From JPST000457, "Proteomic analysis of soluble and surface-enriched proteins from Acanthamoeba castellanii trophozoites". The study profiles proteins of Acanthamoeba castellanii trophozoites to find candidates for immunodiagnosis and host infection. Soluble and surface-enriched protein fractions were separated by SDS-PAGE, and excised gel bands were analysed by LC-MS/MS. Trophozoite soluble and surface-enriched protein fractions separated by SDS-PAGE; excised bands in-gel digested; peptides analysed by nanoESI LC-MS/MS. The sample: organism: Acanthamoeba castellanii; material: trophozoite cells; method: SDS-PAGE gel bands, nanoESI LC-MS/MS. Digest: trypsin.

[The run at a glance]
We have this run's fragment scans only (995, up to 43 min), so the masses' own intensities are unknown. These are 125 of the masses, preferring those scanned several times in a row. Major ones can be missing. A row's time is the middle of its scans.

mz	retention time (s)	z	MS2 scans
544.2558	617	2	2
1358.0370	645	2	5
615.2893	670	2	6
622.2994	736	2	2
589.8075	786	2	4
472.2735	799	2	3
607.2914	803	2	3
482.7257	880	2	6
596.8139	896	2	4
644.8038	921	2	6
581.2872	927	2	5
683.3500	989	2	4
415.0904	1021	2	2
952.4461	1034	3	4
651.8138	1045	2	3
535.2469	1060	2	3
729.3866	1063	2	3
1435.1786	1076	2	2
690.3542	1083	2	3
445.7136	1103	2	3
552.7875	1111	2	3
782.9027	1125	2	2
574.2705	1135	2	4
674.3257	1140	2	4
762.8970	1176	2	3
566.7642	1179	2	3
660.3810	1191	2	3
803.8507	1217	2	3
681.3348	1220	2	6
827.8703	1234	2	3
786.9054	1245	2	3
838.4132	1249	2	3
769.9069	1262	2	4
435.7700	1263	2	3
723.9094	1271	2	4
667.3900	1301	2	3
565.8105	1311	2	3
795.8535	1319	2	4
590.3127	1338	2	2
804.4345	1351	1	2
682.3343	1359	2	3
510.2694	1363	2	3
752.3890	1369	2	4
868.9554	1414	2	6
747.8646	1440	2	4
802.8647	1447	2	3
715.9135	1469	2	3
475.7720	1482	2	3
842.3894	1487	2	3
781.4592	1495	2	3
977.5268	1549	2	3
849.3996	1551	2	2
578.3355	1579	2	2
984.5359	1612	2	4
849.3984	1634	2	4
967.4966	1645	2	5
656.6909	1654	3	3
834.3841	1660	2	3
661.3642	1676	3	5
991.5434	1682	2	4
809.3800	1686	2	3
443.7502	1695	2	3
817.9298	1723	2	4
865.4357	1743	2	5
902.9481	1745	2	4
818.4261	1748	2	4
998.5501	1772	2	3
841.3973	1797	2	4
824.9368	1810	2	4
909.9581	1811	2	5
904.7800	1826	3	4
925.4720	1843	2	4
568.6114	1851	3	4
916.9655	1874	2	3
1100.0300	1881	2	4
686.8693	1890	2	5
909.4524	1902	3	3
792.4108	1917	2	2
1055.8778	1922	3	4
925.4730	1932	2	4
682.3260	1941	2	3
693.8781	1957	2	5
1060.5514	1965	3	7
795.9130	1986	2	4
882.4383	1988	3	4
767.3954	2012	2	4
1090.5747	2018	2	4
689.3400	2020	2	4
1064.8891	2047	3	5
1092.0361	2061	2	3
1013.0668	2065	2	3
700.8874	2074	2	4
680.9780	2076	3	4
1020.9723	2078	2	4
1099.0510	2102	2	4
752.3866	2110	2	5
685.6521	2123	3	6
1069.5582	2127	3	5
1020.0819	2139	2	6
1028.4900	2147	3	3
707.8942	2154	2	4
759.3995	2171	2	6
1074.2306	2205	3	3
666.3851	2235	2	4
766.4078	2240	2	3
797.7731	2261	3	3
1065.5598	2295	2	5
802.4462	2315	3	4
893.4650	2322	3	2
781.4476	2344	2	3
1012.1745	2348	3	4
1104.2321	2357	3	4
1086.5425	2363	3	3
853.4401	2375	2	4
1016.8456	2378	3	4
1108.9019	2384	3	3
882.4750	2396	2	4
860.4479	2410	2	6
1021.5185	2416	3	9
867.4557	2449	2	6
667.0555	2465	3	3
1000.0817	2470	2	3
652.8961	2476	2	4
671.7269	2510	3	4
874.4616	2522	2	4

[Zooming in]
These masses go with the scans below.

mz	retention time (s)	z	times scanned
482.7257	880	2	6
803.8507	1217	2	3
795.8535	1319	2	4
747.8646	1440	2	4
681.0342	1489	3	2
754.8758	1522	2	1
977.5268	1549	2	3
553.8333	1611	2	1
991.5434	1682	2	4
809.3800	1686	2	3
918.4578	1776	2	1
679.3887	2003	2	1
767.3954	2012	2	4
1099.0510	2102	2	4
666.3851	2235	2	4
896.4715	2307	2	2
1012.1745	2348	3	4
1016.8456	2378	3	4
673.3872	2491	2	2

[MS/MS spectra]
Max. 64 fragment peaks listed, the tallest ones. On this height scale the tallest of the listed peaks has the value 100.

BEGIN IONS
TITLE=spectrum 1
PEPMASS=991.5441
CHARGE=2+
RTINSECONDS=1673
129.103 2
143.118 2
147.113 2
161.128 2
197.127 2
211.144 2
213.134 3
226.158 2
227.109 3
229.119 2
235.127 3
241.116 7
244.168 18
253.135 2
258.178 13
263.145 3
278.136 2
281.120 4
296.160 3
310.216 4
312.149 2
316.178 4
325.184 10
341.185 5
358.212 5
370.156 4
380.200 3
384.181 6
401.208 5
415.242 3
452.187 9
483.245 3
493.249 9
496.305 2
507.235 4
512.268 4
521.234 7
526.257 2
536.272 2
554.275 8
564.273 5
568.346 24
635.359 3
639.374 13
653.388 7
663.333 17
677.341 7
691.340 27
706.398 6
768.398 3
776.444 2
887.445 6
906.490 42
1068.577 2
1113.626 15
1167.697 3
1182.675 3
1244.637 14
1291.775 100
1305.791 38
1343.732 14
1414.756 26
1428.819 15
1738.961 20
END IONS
Peptide: VAPE(me)E(me)HPVLLTEAPLNPK
Estimated confidence: 80%
Alternative assignments: VAPE(me)E(me)HPVILTEAPLNPK (confidence 10%)
Mass alone cannot separate the I and L versions.
Peaks accounted for under the best match:
y12	1291.78
y16²⁺	906.49
b6	691.34
b13	1414.76
y5	568.35
b16	1738.96
y2	244.17
y13	1428.82
b10	1113.63
b12	1343.73
y6	639.37
internal PLN	325.18
b5	554.28
internal PE(me)	241.12
internal PE(me)E(me)H	521.23
internal PVLLTE	653.39
b8	887.45
y13-NH3²⁺	706.40
y3	358.21
y3-NH3	341.19
y1	147.11
internal PL	211.14
y1-H2O	129.10
internal PV	197.13
a2	143.12
b5-H2O	536.27

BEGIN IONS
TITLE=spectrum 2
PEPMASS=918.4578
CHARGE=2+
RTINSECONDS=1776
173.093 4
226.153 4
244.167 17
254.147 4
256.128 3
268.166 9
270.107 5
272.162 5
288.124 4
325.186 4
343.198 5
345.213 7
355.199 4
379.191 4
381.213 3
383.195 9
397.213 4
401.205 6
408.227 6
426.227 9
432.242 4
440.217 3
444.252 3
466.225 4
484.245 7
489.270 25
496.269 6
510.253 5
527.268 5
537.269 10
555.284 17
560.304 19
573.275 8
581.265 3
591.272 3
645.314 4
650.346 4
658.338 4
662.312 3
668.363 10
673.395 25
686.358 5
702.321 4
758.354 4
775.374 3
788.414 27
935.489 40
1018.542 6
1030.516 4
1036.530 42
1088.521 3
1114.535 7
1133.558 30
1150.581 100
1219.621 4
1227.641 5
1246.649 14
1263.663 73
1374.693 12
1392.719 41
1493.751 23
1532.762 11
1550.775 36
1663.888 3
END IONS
Peptide: ATLGTELNTFDLAGSTPK
Estimated confidence: 90%
Peaks accounted for:
y11	1150.58
y12	1263.66
y10	1036.53
y13	1392.72
y9	935.49
y15	1550.78
y11-NH3	1133.56
y8	788.41
y7	673.40
y5	489.27
y14	1493.75
y6	560.30
b6-H2O	555.28
y2	244.17
y12-NH3	1246.65
y13-H2O	1374.69
y15-H2O	1532.76
b7-H2O	668.36
b5-H2O	426.23
b3-H2O	268.17
y3	345.21
internal LGTE	401.21
y10-NH3²⁺	510.25
b4	343.20
internal TLG	272.16
b4-H2O	325.19
b2	173.09
y4	432.24
b10-H2O	1030.52
b5	444.25

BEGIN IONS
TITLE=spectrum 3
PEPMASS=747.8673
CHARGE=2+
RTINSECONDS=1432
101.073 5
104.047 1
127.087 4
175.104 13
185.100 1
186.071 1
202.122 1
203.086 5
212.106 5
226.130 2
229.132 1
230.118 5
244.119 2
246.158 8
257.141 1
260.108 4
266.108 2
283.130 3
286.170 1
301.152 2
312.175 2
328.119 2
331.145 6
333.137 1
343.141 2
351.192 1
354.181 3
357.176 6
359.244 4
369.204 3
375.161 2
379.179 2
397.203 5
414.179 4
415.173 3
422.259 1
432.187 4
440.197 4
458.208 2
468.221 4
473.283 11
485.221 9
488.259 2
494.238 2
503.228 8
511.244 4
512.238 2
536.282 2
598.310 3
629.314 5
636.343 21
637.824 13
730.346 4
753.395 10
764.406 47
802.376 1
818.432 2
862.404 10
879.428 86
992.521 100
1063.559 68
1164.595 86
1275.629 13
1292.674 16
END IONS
Peptide: no reliable match

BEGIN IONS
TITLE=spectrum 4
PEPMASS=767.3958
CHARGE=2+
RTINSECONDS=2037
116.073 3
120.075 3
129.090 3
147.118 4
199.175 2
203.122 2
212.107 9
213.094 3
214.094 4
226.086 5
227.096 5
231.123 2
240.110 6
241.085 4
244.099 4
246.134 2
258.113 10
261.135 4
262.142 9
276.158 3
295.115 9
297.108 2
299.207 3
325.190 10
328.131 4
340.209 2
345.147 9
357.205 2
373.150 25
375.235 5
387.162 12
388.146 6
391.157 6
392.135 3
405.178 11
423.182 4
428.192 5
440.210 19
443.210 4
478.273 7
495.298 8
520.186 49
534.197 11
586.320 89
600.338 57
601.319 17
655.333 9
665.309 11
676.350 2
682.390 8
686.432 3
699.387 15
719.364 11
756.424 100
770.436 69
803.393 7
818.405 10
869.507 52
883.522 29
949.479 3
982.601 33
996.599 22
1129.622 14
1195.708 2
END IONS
Peptide: E(me)NFM(ox)LIGLPNLDK
Estimated confidence: 85%
Alternative assignments: another sequence or form (confidence 15%)
Peaks accounted for:
y7	756.42
y5	586.32
y8	869.51
y9	982.60
y10	1129.62
b3-H2O	387.16
b4-H2O	534.20
b5	665.31
b3	405.18
internal LPN	325.19
b2	258.11
y2	262.14
y6-NH3	682.39
b3-NH3	388.15
b2-NH3	241.09
a1	116.07

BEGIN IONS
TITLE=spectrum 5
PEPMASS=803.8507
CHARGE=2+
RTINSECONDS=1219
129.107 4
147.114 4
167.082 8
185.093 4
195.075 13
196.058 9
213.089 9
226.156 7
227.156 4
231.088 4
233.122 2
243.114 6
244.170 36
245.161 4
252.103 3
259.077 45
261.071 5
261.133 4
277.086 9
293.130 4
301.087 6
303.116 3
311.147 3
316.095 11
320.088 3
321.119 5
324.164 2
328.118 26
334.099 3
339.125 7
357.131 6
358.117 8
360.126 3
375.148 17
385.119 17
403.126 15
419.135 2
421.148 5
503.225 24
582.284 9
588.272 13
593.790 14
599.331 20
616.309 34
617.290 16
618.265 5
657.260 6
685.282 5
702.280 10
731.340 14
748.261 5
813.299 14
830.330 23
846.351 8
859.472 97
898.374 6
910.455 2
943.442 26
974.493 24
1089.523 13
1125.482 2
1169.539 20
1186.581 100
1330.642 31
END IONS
Peptide: EM(ox)GSPDDPYNQIPK
Estimated confidence: 99%
Peaks accounted for:
y10	1186.58
y7	859.47
b2-H2O	259.08
y2	244.17
internal PYNQI	616.31
y12	1330.64
internal PDD	328.12
internal PYNQ	503.23
y8	974.49
y10-NH3	1169.54
b4-H2O	403.13
y10²⁺	593.79
y9	1089.52
b3-H2O	316.10
internal PDDPYN	702.28
b2	277.09
b2-CH4SO	213.09
internal SP-H2O	167.08
y2-H2O	226.16
b7	748.26
b4	421.15
internal SP	185.09
y1	147.11

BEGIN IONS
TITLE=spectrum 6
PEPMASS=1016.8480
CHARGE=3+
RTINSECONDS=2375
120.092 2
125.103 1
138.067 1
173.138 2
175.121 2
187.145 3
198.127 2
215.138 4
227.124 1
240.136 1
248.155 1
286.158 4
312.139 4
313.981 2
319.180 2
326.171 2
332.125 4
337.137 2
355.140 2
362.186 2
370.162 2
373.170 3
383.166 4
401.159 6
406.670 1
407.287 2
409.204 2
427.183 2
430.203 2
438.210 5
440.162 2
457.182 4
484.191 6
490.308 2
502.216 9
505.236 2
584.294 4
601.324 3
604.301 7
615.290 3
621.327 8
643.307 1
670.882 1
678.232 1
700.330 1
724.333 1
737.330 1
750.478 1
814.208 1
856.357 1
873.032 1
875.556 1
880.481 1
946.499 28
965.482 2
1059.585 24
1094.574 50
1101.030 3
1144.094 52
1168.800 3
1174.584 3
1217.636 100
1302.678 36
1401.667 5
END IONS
Peptide: ITDDGLFVTVVNSIERDDIPVEE(me)GFVR
Estimated confidence: 35%
Alternative assignments: another sequence or form (confidence 65%)
Peaks accounted for:
y21²⁺	1217.64
y20²⁺	1144.09
y19²⁺	1094.57
y23²⁺	1302.68
y8	946.50
y9	1059.59
b5	502.22
y5	621.33
y5-NH3	604.30
b2	215.14
a2	187.15
b6	615.29
internal DIP	326.17
b4-H2O	427.18
y1	175.12
b16²⁺	880.48

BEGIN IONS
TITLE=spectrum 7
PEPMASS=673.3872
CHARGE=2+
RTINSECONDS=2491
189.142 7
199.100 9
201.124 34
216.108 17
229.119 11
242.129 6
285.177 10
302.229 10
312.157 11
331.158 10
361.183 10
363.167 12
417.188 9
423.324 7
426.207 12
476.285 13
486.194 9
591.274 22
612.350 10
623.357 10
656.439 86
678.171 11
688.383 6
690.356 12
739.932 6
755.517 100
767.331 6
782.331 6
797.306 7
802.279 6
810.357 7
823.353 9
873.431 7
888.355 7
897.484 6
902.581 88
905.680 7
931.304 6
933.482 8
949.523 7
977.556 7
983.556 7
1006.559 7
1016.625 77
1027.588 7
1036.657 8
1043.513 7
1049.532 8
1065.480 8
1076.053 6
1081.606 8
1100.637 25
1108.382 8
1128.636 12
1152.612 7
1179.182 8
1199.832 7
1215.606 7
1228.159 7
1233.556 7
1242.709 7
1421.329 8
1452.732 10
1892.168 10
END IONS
Peptide: DITNFVLQLLR(me)
Estimated confidence: 85%
Alternative assignments: another sequence or form (confidence 15%)
Peaks accounted for:
y6	755.52
y7	902.58
y5	656.44
y8	1016.63
a2	201.12
y9-NH3	1100.64
b5	591.27
internal TNF	363.17
b6	690.36
b2	229.12
b3-H2O	312.16

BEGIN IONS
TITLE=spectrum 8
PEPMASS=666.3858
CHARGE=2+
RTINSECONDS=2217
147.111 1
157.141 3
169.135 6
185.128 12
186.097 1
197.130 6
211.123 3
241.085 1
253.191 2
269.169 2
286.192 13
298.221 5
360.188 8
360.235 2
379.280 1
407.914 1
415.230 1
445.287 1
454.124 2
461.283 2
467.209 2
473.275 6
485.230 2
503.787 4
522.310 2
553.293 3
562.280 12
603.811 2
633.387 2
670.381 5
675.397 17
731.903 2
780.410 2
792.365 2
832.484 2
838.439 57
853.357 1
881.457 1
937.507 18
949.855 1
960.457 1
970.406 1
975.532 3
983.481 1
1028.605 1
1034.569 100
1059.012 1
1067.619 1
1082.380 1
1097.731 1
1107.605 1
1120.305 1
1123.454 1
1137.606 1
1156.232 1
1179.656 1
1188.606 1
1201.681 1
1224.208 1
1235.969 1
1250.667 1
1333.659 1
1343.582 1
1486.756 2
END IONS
Peptide: IALPVYLFEPR(me)
Estimated confidence: 70%
Alternative assignments: IALPVYLFE(me)PR (confidence 20%)
These differ only in where the modification sits.
Peaks accounted for under the best match:
y8	1034.57
y6	838.44
y7	937.51
y2	286.19
b2	185.13
internal PVY	360.19
internal PV	197.13
internal PV-CO	169.14
internal LPVY	473.28
y3	415.23
y10-NH3	1201.68

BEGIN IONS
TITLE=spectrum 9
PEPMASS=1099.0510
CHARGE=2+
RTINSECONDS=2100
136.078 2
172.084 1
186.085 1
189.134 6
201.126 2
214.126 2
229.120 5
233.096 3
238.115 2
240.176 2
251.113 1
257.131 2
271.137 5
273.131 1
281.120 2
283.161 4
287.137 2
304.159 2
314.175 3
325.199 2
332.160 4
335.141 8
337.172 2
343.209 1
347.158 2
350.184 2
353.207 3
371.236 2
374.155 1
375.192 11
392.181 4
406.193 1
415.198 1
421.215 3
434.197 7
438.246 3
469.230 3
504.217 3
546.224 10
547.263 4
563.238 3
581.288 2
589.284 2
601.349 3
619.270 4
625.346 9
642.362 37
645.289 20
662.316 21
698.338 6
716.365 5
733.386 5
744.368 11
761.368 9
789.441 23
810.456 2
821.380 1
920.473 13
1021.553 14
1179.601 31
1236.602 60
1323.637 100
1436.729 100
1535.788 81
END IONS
Peptide: DLYGNVVLSGGTTMFPGIADR(me)
Estimated confidence: 80%
Alternative assignments: DLYGNVVLSGGTTMFPGIAD(me)R (confidence 5%)
These differ only in where the modification sits.
Peaks accounted for under the best match:
y13	1323.64
y14	1436.73
y15	1535.79
y12	1236.60
y6	642.36
y11	1179.60
y7	789.44
b6	662.32
b6-NH3	645.29
y8	920.47
b7-NH3	744.37
y3	375.19
b5-NH3	546.22
b7	761.37
y1	189.13
a7	733.39
b2	229.12
b3	392.18
b5	563.24
internal TM	233.10
a2	201.13
imm Y	136.08
y2	304.16
y11-H2O²⁺	581.29
y2-NH3	287.14

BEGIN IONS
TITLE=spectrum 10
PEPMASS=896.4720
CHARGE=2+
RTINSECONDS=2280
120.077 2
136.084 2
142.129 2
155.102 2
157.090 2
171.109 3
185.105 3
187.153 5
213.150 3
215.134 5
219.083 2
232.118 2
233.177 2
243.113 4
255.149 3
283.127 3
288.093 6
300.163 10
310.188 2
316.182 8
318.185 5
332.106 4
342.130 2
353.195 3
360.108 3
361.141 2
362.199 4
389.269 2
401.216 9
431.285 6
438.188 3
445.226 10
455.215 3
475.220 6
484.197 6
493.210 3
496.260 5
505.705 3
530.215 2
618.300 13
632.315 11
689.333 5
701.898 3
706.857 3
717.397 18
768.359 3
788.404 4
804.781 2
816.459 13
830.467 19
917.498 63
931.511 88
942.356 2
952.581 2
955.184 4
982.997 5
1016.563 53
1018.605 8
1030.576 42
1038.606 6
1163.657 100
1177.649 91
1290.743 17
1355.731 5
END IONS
Peptide: ITDDGLFVTVVNSIE(me)R
Estimated confidence: 35%
Alternative assignments: another sequence or form (confidence 65%)
Peaks accounted for:
y10	1177.65
y8	931.51
y9	1030.58
y7	830.47
y11	1290.74
y2-H2O	300.16
b5-H2O	484.20
b2	215.13
internal TDD	332.11
imm F	120.08

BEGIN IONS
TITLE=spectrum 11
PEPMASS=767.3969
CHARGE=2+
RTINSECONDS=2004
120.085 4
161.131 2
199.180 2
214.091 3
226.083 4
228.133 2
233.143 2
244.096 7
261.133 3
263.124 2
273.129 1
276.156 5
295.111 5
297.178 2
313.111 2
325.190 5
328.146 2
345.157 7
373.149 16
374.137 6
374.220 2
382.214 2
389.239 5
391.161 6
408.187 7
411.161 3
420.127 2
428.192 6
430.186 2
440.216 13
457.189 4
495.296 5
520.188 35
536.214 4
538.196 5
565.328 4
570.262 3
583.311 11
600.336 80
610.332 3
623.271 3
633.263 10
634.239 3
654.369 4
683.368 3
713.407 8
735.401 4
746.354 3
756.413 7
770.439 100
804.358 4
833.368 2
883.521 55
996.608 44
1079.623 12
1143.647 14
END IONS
Peptide: none found

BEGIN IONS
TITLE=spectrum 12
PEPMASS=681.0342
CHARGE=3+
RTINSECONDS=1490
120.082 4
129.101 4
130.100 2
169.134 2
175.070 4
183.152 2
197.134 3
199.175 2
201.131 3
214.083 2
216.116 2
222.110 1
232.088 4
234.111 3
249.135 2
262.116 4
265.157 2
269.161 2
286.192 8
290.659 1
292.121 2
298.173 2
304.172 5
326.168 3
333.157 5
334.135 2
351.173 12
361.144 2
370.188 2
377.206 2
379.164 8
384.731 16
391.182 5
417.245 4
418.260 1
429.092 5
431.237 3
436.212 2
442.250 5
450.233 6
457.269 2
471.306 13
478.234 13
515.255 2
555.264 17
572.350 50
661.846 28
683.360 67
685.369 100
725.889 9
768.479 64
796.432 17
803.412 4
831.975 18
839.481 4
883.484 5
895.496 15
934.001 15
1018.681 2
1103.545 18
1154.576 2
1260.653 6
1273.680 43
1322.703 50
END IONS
Peptide: SSGFVIKPLDNDPVTGKPR(me)
Estimated confidence: 85%
Alternative assignments: another sequence or form (confidence 15%)
Peaks accounted for:
y7	768.48
y5	572.35
y12	1322.70
y12²⁺	661.85
y15²⁺	831.98
b5	478.23
y4	471.31
y2	286.19
b4	379.16
a5	450.23
y8²⁺	442.25
y8	883.48
imm F	120.08
b3	232.09
b2	175.07
internal PLD	326.17
b3-H2O	214.08
b4-H2O	361.14
y2-NH3	269.16

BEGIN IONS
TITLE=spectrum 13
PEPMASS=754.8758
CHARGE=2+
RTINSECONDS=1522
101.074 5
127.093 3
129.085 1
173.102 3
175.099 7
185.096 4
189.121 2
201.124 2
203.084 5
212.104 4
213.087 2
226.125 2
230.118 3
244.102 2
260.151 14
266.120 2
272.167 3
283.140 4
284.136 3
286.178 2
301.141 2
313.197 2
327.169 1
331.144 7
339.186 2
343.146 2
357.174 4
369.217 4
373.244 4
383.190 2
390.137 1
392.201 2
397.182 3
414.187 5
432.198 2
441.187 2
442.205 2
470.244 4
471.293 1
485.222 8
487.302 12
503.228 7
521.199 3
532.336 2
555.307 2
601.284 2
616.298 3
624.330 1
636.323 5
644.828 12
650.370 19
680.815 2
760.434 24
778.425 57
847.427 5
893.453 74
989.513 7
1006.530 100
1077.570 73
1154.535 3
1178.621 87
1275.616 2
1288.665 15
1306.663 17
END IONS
Peptide: no peptide assigned

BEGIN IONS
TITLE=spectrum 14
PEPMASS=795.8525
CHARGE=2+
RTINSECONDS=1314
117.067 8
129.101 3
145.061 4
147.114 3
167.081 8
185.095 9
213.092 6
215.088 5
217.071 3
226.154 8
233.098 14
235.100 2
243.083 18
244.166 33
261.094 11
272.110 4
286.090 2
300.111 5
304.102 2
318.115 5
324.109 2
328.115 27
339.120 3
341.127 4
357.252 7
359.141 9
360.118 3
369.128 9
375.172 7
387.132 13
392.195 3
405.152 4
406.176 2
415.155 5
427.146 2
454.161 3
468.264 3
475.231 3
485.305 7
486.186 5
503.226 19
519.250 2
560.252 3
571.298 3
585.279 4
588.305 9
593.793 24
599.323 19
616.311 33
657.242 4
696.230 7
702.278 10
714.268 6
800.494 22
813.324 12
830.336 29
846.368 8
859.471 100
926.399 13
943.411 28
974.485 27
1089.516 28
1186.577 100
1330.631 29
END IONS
Compared with scan 5, the neutral mass is about 16.00 Da lighter. The peaks in common include that scan's y1, y2, y7, y8, y9, y10, y10²⁺ and y12. Shifted by that mass: scan 5's b2 to 261.09.
Peptide: EMGSPDDPYNQIPK
Estimated confidence: 99%
Peaks accounted for:
y10	1186.58
y7	859.47
internal PYNQI	616.31
y2	244.17
y12	1330.63
y9	1089.52
internal PDD	328.12
y8	974.49
y10²⁺	593.79
internal PYNQ	503.23
b2-H2O	243.08
a2	233.10
b4-H2O	387.13
b2	261.09
internal PDDPYN	702.28
internal GS-CO	117.07
y2-H2O	226.15
y3	357.25
y4	485.31
b3	318.12
internal GS	145.06
y10-NH3²⁺	585.28
y1	147.11
y1-H2O	129.10
internal YNQ	406.18

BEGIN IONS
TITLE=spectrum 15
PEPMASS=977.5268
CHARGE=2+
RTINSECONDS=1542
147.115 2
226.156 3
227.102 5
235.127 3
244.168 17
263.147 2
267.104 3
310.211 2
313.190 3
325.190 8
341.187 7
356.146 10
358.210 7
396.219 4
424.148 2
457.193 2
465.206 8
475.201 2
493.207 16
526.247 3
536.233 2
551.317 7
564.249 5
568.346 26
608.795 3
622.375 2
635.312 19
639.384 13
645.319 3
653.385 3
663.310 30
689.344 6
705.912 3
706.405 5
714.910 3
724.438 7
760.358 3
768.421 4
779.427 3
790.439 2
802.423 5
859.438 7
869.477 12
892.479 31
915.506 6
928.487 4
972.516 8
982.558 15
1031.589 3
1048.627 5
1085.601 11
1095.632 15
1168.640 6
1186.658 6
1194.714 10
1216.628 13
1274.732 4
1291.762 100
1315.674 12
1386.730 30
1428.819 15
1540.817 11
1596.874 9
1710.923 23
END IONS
Peptide: VAPEEHPVLLTEAPLNPK
Estimated confidence: 99%
Peaks accounted for:
y12	1291.76
y16²⁺	892.48
b13	1386.73
b6	663.31
y5	568.35
b16	1710.92
a6	635.31
y2	244.17
internal PEEH	493.21
y13	1428.82
y9	982.56
y10	1095.63
y6	639.38
y8	869.48
b12	1315.67
b10	1085.60
y14-NH3	1540.82
internal PEE	356.15
y11	1194.71
b15	1596.87
b9	972.52
internal PLN	325.19
b8	859.44
y3	358.21
y5-NH3	551.32
y3-NH3	341.19
b11-H2O	1168.64
b11	1186.66
y13-NH3²⁺	706.41
internal PE	227.10
y12-NH3	1274.73
y7	768.42
y2-H2O	226.16
b7	760.36
b5	526.25
y13²⁺	714.91
y13-H2O²⁺	705.91
internal PVLLTE	653.39
y14²⁺	779.43
internal PVL	310.21
y1	147.12

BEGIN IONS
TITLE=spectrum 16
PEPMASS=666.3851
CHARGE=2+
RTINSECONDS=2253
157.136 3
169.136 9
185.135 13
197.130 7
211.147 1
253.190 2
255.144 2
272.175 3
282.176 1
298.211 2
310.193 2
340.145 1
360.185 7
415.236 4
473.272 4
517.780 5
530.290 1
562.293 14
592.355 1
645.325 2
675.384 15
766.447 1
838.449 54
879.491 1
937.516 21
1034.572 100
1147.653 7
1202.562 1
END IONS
Peptide: IALPVYLFE(me)PR
Estimated confidence: 90%
Peaks accounted for:
y8	1034.57
y6	838.45
y7	937.52
y5	675.38
y4	562.29
internal PV	197.13
y9	1147.65
y8²⁺	517.78
y3	415.24
y2	272.18
a2	157.14
b3	298.21
y2-NH3	255.14
internal LP	211.15

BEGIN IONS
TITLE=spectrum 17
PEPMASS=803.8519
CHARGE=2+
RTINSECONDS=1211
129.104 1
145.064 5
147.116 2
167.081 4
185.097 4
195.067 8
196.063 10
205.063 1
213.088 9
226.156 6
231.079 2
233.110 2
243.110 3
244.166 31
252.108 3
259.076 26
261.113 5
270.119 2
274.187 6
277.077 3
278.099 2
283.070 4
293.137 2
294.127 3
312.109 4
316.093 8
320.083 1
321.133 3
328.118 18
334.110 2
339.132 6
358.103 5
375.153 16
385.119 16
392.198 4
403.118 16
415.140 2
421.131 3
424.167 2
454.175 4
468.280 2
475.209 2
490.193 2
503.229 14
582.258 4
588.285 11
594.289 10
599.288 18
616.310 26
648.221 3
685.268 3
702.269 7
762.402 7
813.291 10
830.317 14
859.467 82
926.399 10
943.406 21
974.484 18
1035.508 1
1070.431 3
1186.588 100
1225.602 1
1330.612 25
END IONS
The same precursor as scan 5 and at about the same time. Shared peaks include scan 5's y2, y7, y8 and y10.
Peptide: EM(ox)GSPDDPYNQIPK
Estimated confidence: 98%
Peaks accounted for:
y10	1186.59
y7	859.47
y2	244.17
b2-H2O	259.08
internal PYNQI	616.31
y12	1330.61
y8	974.48
b4-H2O	403.12
b2-CH4SO	213.09
b3-H2O	316.09
y6	762.40
internal PDDPYN	702.27
y2-H2O	226.16
b4	421.13
b3	334.11
y4-NH3	468.28
internal SPDD	415.14
internal DPYN	490.19
internal M(ox)G	205.06

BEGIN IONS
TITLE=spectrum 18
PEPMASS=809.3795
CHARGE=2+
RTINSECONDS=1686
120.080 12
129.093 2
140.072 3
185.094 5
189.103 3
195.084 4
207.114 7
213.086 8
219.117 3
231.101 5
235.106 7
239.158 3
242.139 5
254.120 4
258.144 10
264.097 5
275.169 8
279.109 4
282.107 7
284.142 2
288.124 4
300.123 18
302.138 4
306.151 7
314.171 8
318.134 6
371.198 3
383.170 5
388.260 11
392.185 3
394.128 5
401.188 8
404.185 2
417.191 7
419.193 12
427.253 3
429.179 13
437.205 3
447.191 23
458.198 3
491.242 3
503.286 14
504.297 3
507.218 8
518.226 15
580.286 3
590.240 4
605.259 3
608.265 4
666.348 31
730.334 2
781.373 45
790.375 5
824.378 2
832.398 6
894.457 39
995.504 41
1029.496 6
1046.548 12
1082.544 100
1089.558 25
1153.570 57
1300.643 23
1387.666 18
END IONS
Peptide: unknown

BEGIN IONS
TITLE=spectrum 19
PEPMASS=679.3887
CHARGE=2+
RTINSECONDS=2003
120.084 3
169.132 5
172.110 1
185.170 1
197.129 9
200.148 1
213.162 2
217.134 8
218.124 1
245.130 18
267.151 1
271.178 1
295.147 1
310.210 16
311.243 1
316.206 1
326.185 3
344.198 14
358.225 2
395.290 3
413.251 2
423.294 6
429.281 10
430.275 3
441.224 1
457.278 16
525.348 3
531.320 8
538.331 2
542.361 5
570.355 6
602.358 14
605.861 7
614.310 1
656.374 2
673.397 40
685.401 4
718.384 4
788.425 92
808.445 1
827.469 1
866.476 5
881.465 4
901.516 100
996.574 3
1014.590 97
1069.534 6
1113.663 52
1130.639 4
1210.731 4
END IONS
Peptide: FPVLIDAATAAVR(me)
Estimated confidence: 90%
Peaks accounted for:
y9	901.52
y10	1014.59
y8	788.43
y11	1113.66
y7	673.40
b2	245.13
internal PVL	310.21
b4	457.28
b3	344.20
y6	602.36
internal PV	197.13
a2	217.13
y5	531.32
y12²⁺	605.86
internal PVLI	423.29
b5	570.36
internal PV-CO	169.13
y12	1210.73
b6	685.40
y4	430.28
b3-H2O	326.19
y10-H2O	996.57
y4-NH3	413.25
y7-NH3	656.37
y1-NH3	172.11
b8	827.47
a3	316.21
y2-NH3	271.18

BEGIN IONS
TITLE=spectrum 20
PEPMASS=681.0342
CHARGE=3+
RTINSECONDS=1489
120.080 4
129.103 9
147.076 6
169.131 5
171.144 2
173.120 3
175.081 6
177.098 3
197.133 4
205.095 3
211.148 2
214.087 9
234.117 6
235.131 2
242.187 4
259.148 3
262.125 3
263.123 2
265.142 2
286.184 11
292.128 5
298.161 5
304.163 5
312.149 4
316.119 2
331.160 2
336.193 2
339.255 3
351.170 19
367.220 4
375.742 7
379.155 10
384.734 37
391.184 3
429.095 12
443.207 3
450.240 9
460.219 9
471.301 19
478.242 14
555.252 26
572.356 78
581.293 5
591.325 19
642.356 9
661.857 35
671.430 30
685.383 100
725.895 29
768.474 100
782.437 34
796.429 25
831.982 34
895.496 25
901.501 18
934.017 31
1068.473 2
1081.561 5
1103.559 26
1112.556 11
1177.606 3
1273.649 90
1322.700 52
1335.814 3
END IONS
The same precursor as scan 12 and at about the same time. Recurring here: scan 12's b4, y2, y4, y5, y7, y12, y12²⁺ and y15²⁺.
Peptide: SSGFVIKPLDNDPVTGKPR(me)
Estimated confidence: 85%
Alternative assignments: another sequence or form (confidence 15%)
Peaks accounted for:
y7	768.47
b12	1273.65
y5	572.36
y12	1322.70
y7²⁺	384.73
y12²⁺	661.86
y14²⁺	782.44
y15²⁺	831.98
y17²⁺	934.02
y6	671.43
y13²⁺	725.90
b6	591.33
y4	471.30
y10	1112.56
y2	286.18
b4	379.16
b5-H2O	460.22
a2	147.08
internal GFV	304.16
internal SGF	292.13
internal IK	242.19
imm F	120.08
internal GF	205.10

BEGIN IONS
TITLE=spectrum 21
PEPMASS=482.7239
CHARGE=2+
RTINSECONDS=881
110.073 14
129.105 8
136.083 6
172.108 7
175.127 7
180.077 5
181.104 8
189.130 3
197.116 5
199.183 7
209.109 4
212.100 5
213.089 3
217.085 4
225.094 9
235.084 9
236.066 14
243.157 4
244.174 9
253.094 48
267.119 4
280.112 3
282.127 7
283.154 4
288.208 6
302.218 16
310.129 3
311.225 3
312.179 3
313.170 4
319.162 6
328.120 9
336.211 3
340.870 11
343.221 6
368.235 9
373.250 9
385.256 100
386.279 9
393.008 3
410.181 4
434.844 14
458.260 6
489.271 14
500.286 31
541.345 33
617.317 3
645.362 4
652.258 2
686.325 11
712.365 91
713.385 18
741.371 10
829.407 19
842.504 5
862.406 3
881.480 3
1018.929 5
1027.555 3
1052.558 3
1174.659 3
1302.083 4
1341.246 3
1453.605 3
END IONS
Peptide: DHPDDPVR(me)
Estimated confidence: 90%
Peaks accounted for:
y3	385.26
y6	712.37
b2	253.09
y4	500.29
imm H	110.07
b2-H2O	235.08
y3-NH3	368.24
y1-NH3	172.11
y2	288.21
internal PD	213.09

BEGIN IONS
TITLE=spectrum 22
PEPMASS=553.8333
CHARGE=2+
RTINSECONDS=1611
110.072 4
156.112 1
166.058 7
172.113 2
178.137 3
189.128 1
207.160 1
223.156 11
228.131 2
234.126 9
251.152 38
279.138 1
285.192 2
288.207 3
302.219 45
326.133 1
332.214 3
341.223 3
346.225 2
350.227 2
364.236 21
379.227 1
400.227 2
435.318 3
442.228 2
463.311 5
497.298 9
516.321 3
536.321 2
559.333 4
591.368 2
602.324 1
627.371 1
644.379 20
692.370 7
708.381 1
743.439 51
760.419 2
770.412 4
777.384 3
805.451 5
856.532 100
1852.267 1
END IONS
Peptide: LHLVQVDLR(me)
Estimated confidence: 90%
Peaks accounted for:
y7	856.53
y6	743.44
y2	302.22
b2	251.15
b3	364.24
y5	644.38
a2	223.16
y8²⁺	497.30
b7	805.45
b4	463.31
imm H	110.07
y4	516.32
internal LVQ	341.22
b5	591.37
b3-H2O	346.23
y3-NH3	400.23
y2-NH3	285.19

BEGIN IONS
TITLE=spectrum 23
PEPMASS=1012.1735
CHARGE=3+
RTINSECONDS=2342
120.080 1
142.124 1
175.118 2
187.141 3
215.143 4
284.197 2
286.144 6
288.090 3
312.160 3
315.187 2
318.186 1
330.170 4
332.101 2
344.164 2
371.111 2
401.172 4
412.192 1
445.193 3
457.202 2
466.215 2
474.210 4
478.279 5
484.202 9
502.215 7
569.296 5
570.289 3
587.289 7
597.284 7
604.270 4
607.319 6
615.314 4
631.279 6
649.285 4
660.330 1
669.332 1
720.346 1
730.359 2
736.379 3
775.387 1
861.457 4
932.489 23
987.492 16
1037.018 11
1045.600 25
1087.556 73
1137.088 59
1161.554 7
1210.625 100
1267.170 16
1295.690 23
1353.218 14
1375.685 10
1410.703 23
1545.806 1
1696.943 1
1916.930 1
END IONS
Peptide: ITDDGLFVTVVNSIERDDIPVEEGFVR
Estimated confidence: 99%
Peaks accounted for:
y21²⁺	1210.63
y19²⁺	1087.56
y20²⁺	1137.09
y25²⁺	1410.70
y8	932.49
y23²⁺	1295.69
y17²⁺	987.49
y22²⁺	1267.17
y24²⁺	1353.22
y18²⁺	1037.02
b5-H2O	484.20
b6-H2O	597.28
b5	502.22
y5	607.32
y4	478.28
b2	215.14
b3	330.17
b4	445.19
a2	187.14
b3-H2O	312.16
y1	175.12
imm F	120.08

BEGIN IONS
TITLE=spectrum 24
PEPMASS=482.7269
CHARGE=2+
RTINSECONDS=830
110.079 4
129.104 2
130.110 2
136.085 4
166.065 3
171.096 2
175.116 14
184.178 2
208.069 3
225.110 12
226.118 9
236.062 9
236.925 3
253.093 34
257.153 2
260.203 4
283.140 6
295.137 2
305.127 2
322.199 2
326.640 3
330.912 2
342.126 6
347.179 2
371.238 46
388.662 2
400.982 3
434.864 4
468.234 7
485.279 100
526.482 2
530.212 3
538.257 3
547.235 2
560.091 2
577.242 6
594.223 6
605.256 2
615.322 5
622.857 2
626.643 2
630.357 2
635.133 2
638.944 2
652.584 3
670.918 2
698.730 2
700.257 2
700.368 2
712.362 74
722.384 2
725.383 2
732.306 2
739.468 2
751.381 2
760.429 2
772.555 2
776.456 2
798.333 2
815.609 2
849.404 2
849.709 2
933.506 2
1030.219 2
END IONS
Peptide: none found

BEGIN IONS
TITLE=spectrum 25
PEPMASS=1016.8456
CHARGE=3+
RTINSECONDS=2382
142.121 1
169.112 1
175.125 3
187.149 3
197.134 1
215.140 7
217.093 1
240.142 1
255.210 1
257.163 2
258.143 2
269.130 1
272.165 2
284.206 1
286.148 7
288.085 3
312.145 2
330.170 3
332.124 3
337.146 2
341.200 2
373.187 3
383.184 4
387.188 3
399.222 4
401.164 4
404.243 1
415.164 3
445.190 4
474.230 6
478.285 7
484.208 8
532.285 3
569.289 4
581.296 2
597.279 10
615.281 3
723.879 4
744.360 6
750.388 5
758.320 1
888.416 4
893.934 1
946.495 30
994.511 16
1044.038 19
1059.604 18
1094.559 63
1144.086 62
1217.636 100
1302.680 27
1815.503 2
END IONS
Peptide: ITDDGLFVTVVNSIERDDIPVE(me)EGFVR
Estimated confidence: 20%
Alternative assignments: ITDDGLFVTVVNSIERDDIPVEE(me)GFVR (confidence 20%); another sequence or form (confidence 60%)
These differ only in where the modification sits.
Peaks accounted for under the best match:
y21²⁺	1217.64
y19²⁺	1094.56
y20²⁺	1144.09
y8	946.50
y23²⁺	1302.68
y18²⁺	1044.04
y9	1059.60
y17²⁺	994.51
b6-H2O	597.28
b5-H2O	484.21
y4	478.29
b2	215.14
b7-H2O	744.36
y6	750.39
b4	445.19
internal DDGL	401.16
internal DDG	288.09
b3	330.17
y2-NH3	257.16

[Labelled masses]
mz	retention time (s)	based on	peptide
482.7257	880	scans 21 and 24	DHPDDPVR(me)
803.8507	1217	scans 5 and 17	EM(ox)GSPDDPYNQIPK
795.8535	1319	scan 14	EMGSPDDPYNQIPK
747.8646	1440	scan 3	unassigned
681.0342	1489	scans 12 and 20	SSGFVIKPLDNDPVTGKPR(me)
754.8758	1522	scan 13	unassigned
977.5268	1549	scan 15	VAPEEHPVLLTEAPLNPK
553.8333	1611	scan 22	LHLVQVDLR(me)
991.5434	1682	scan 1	VAPE(me)E(me)HPVLLTEAPLNPK (I or L uncertain)
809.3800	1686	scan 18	unassigned
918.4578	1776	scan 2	ATLGTELNTFDLAGSTPK
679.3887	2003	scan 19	FPVLIDAATAAVR(me)
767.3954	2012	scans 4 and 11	E(me)NFM(ox)LIGLPNLDK
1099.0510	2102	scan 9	DLYGNVVLSGGTTMFPGIADR(me) (site uncertain)
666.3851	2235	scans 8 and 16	IALPVYLFE(me)PR
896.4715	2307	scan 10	ITDDGLFVTVVNSIE(me)R (only a guess)
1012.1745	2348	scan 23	ITDDGLFVTVVNSIERDDIPVEEGFVR
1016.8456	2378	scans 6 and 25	ITDDGLFVTVVNSIERDDIPVEE(me)GFVR (only a guess)
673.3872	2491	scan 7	DITNFVLQLLR(me)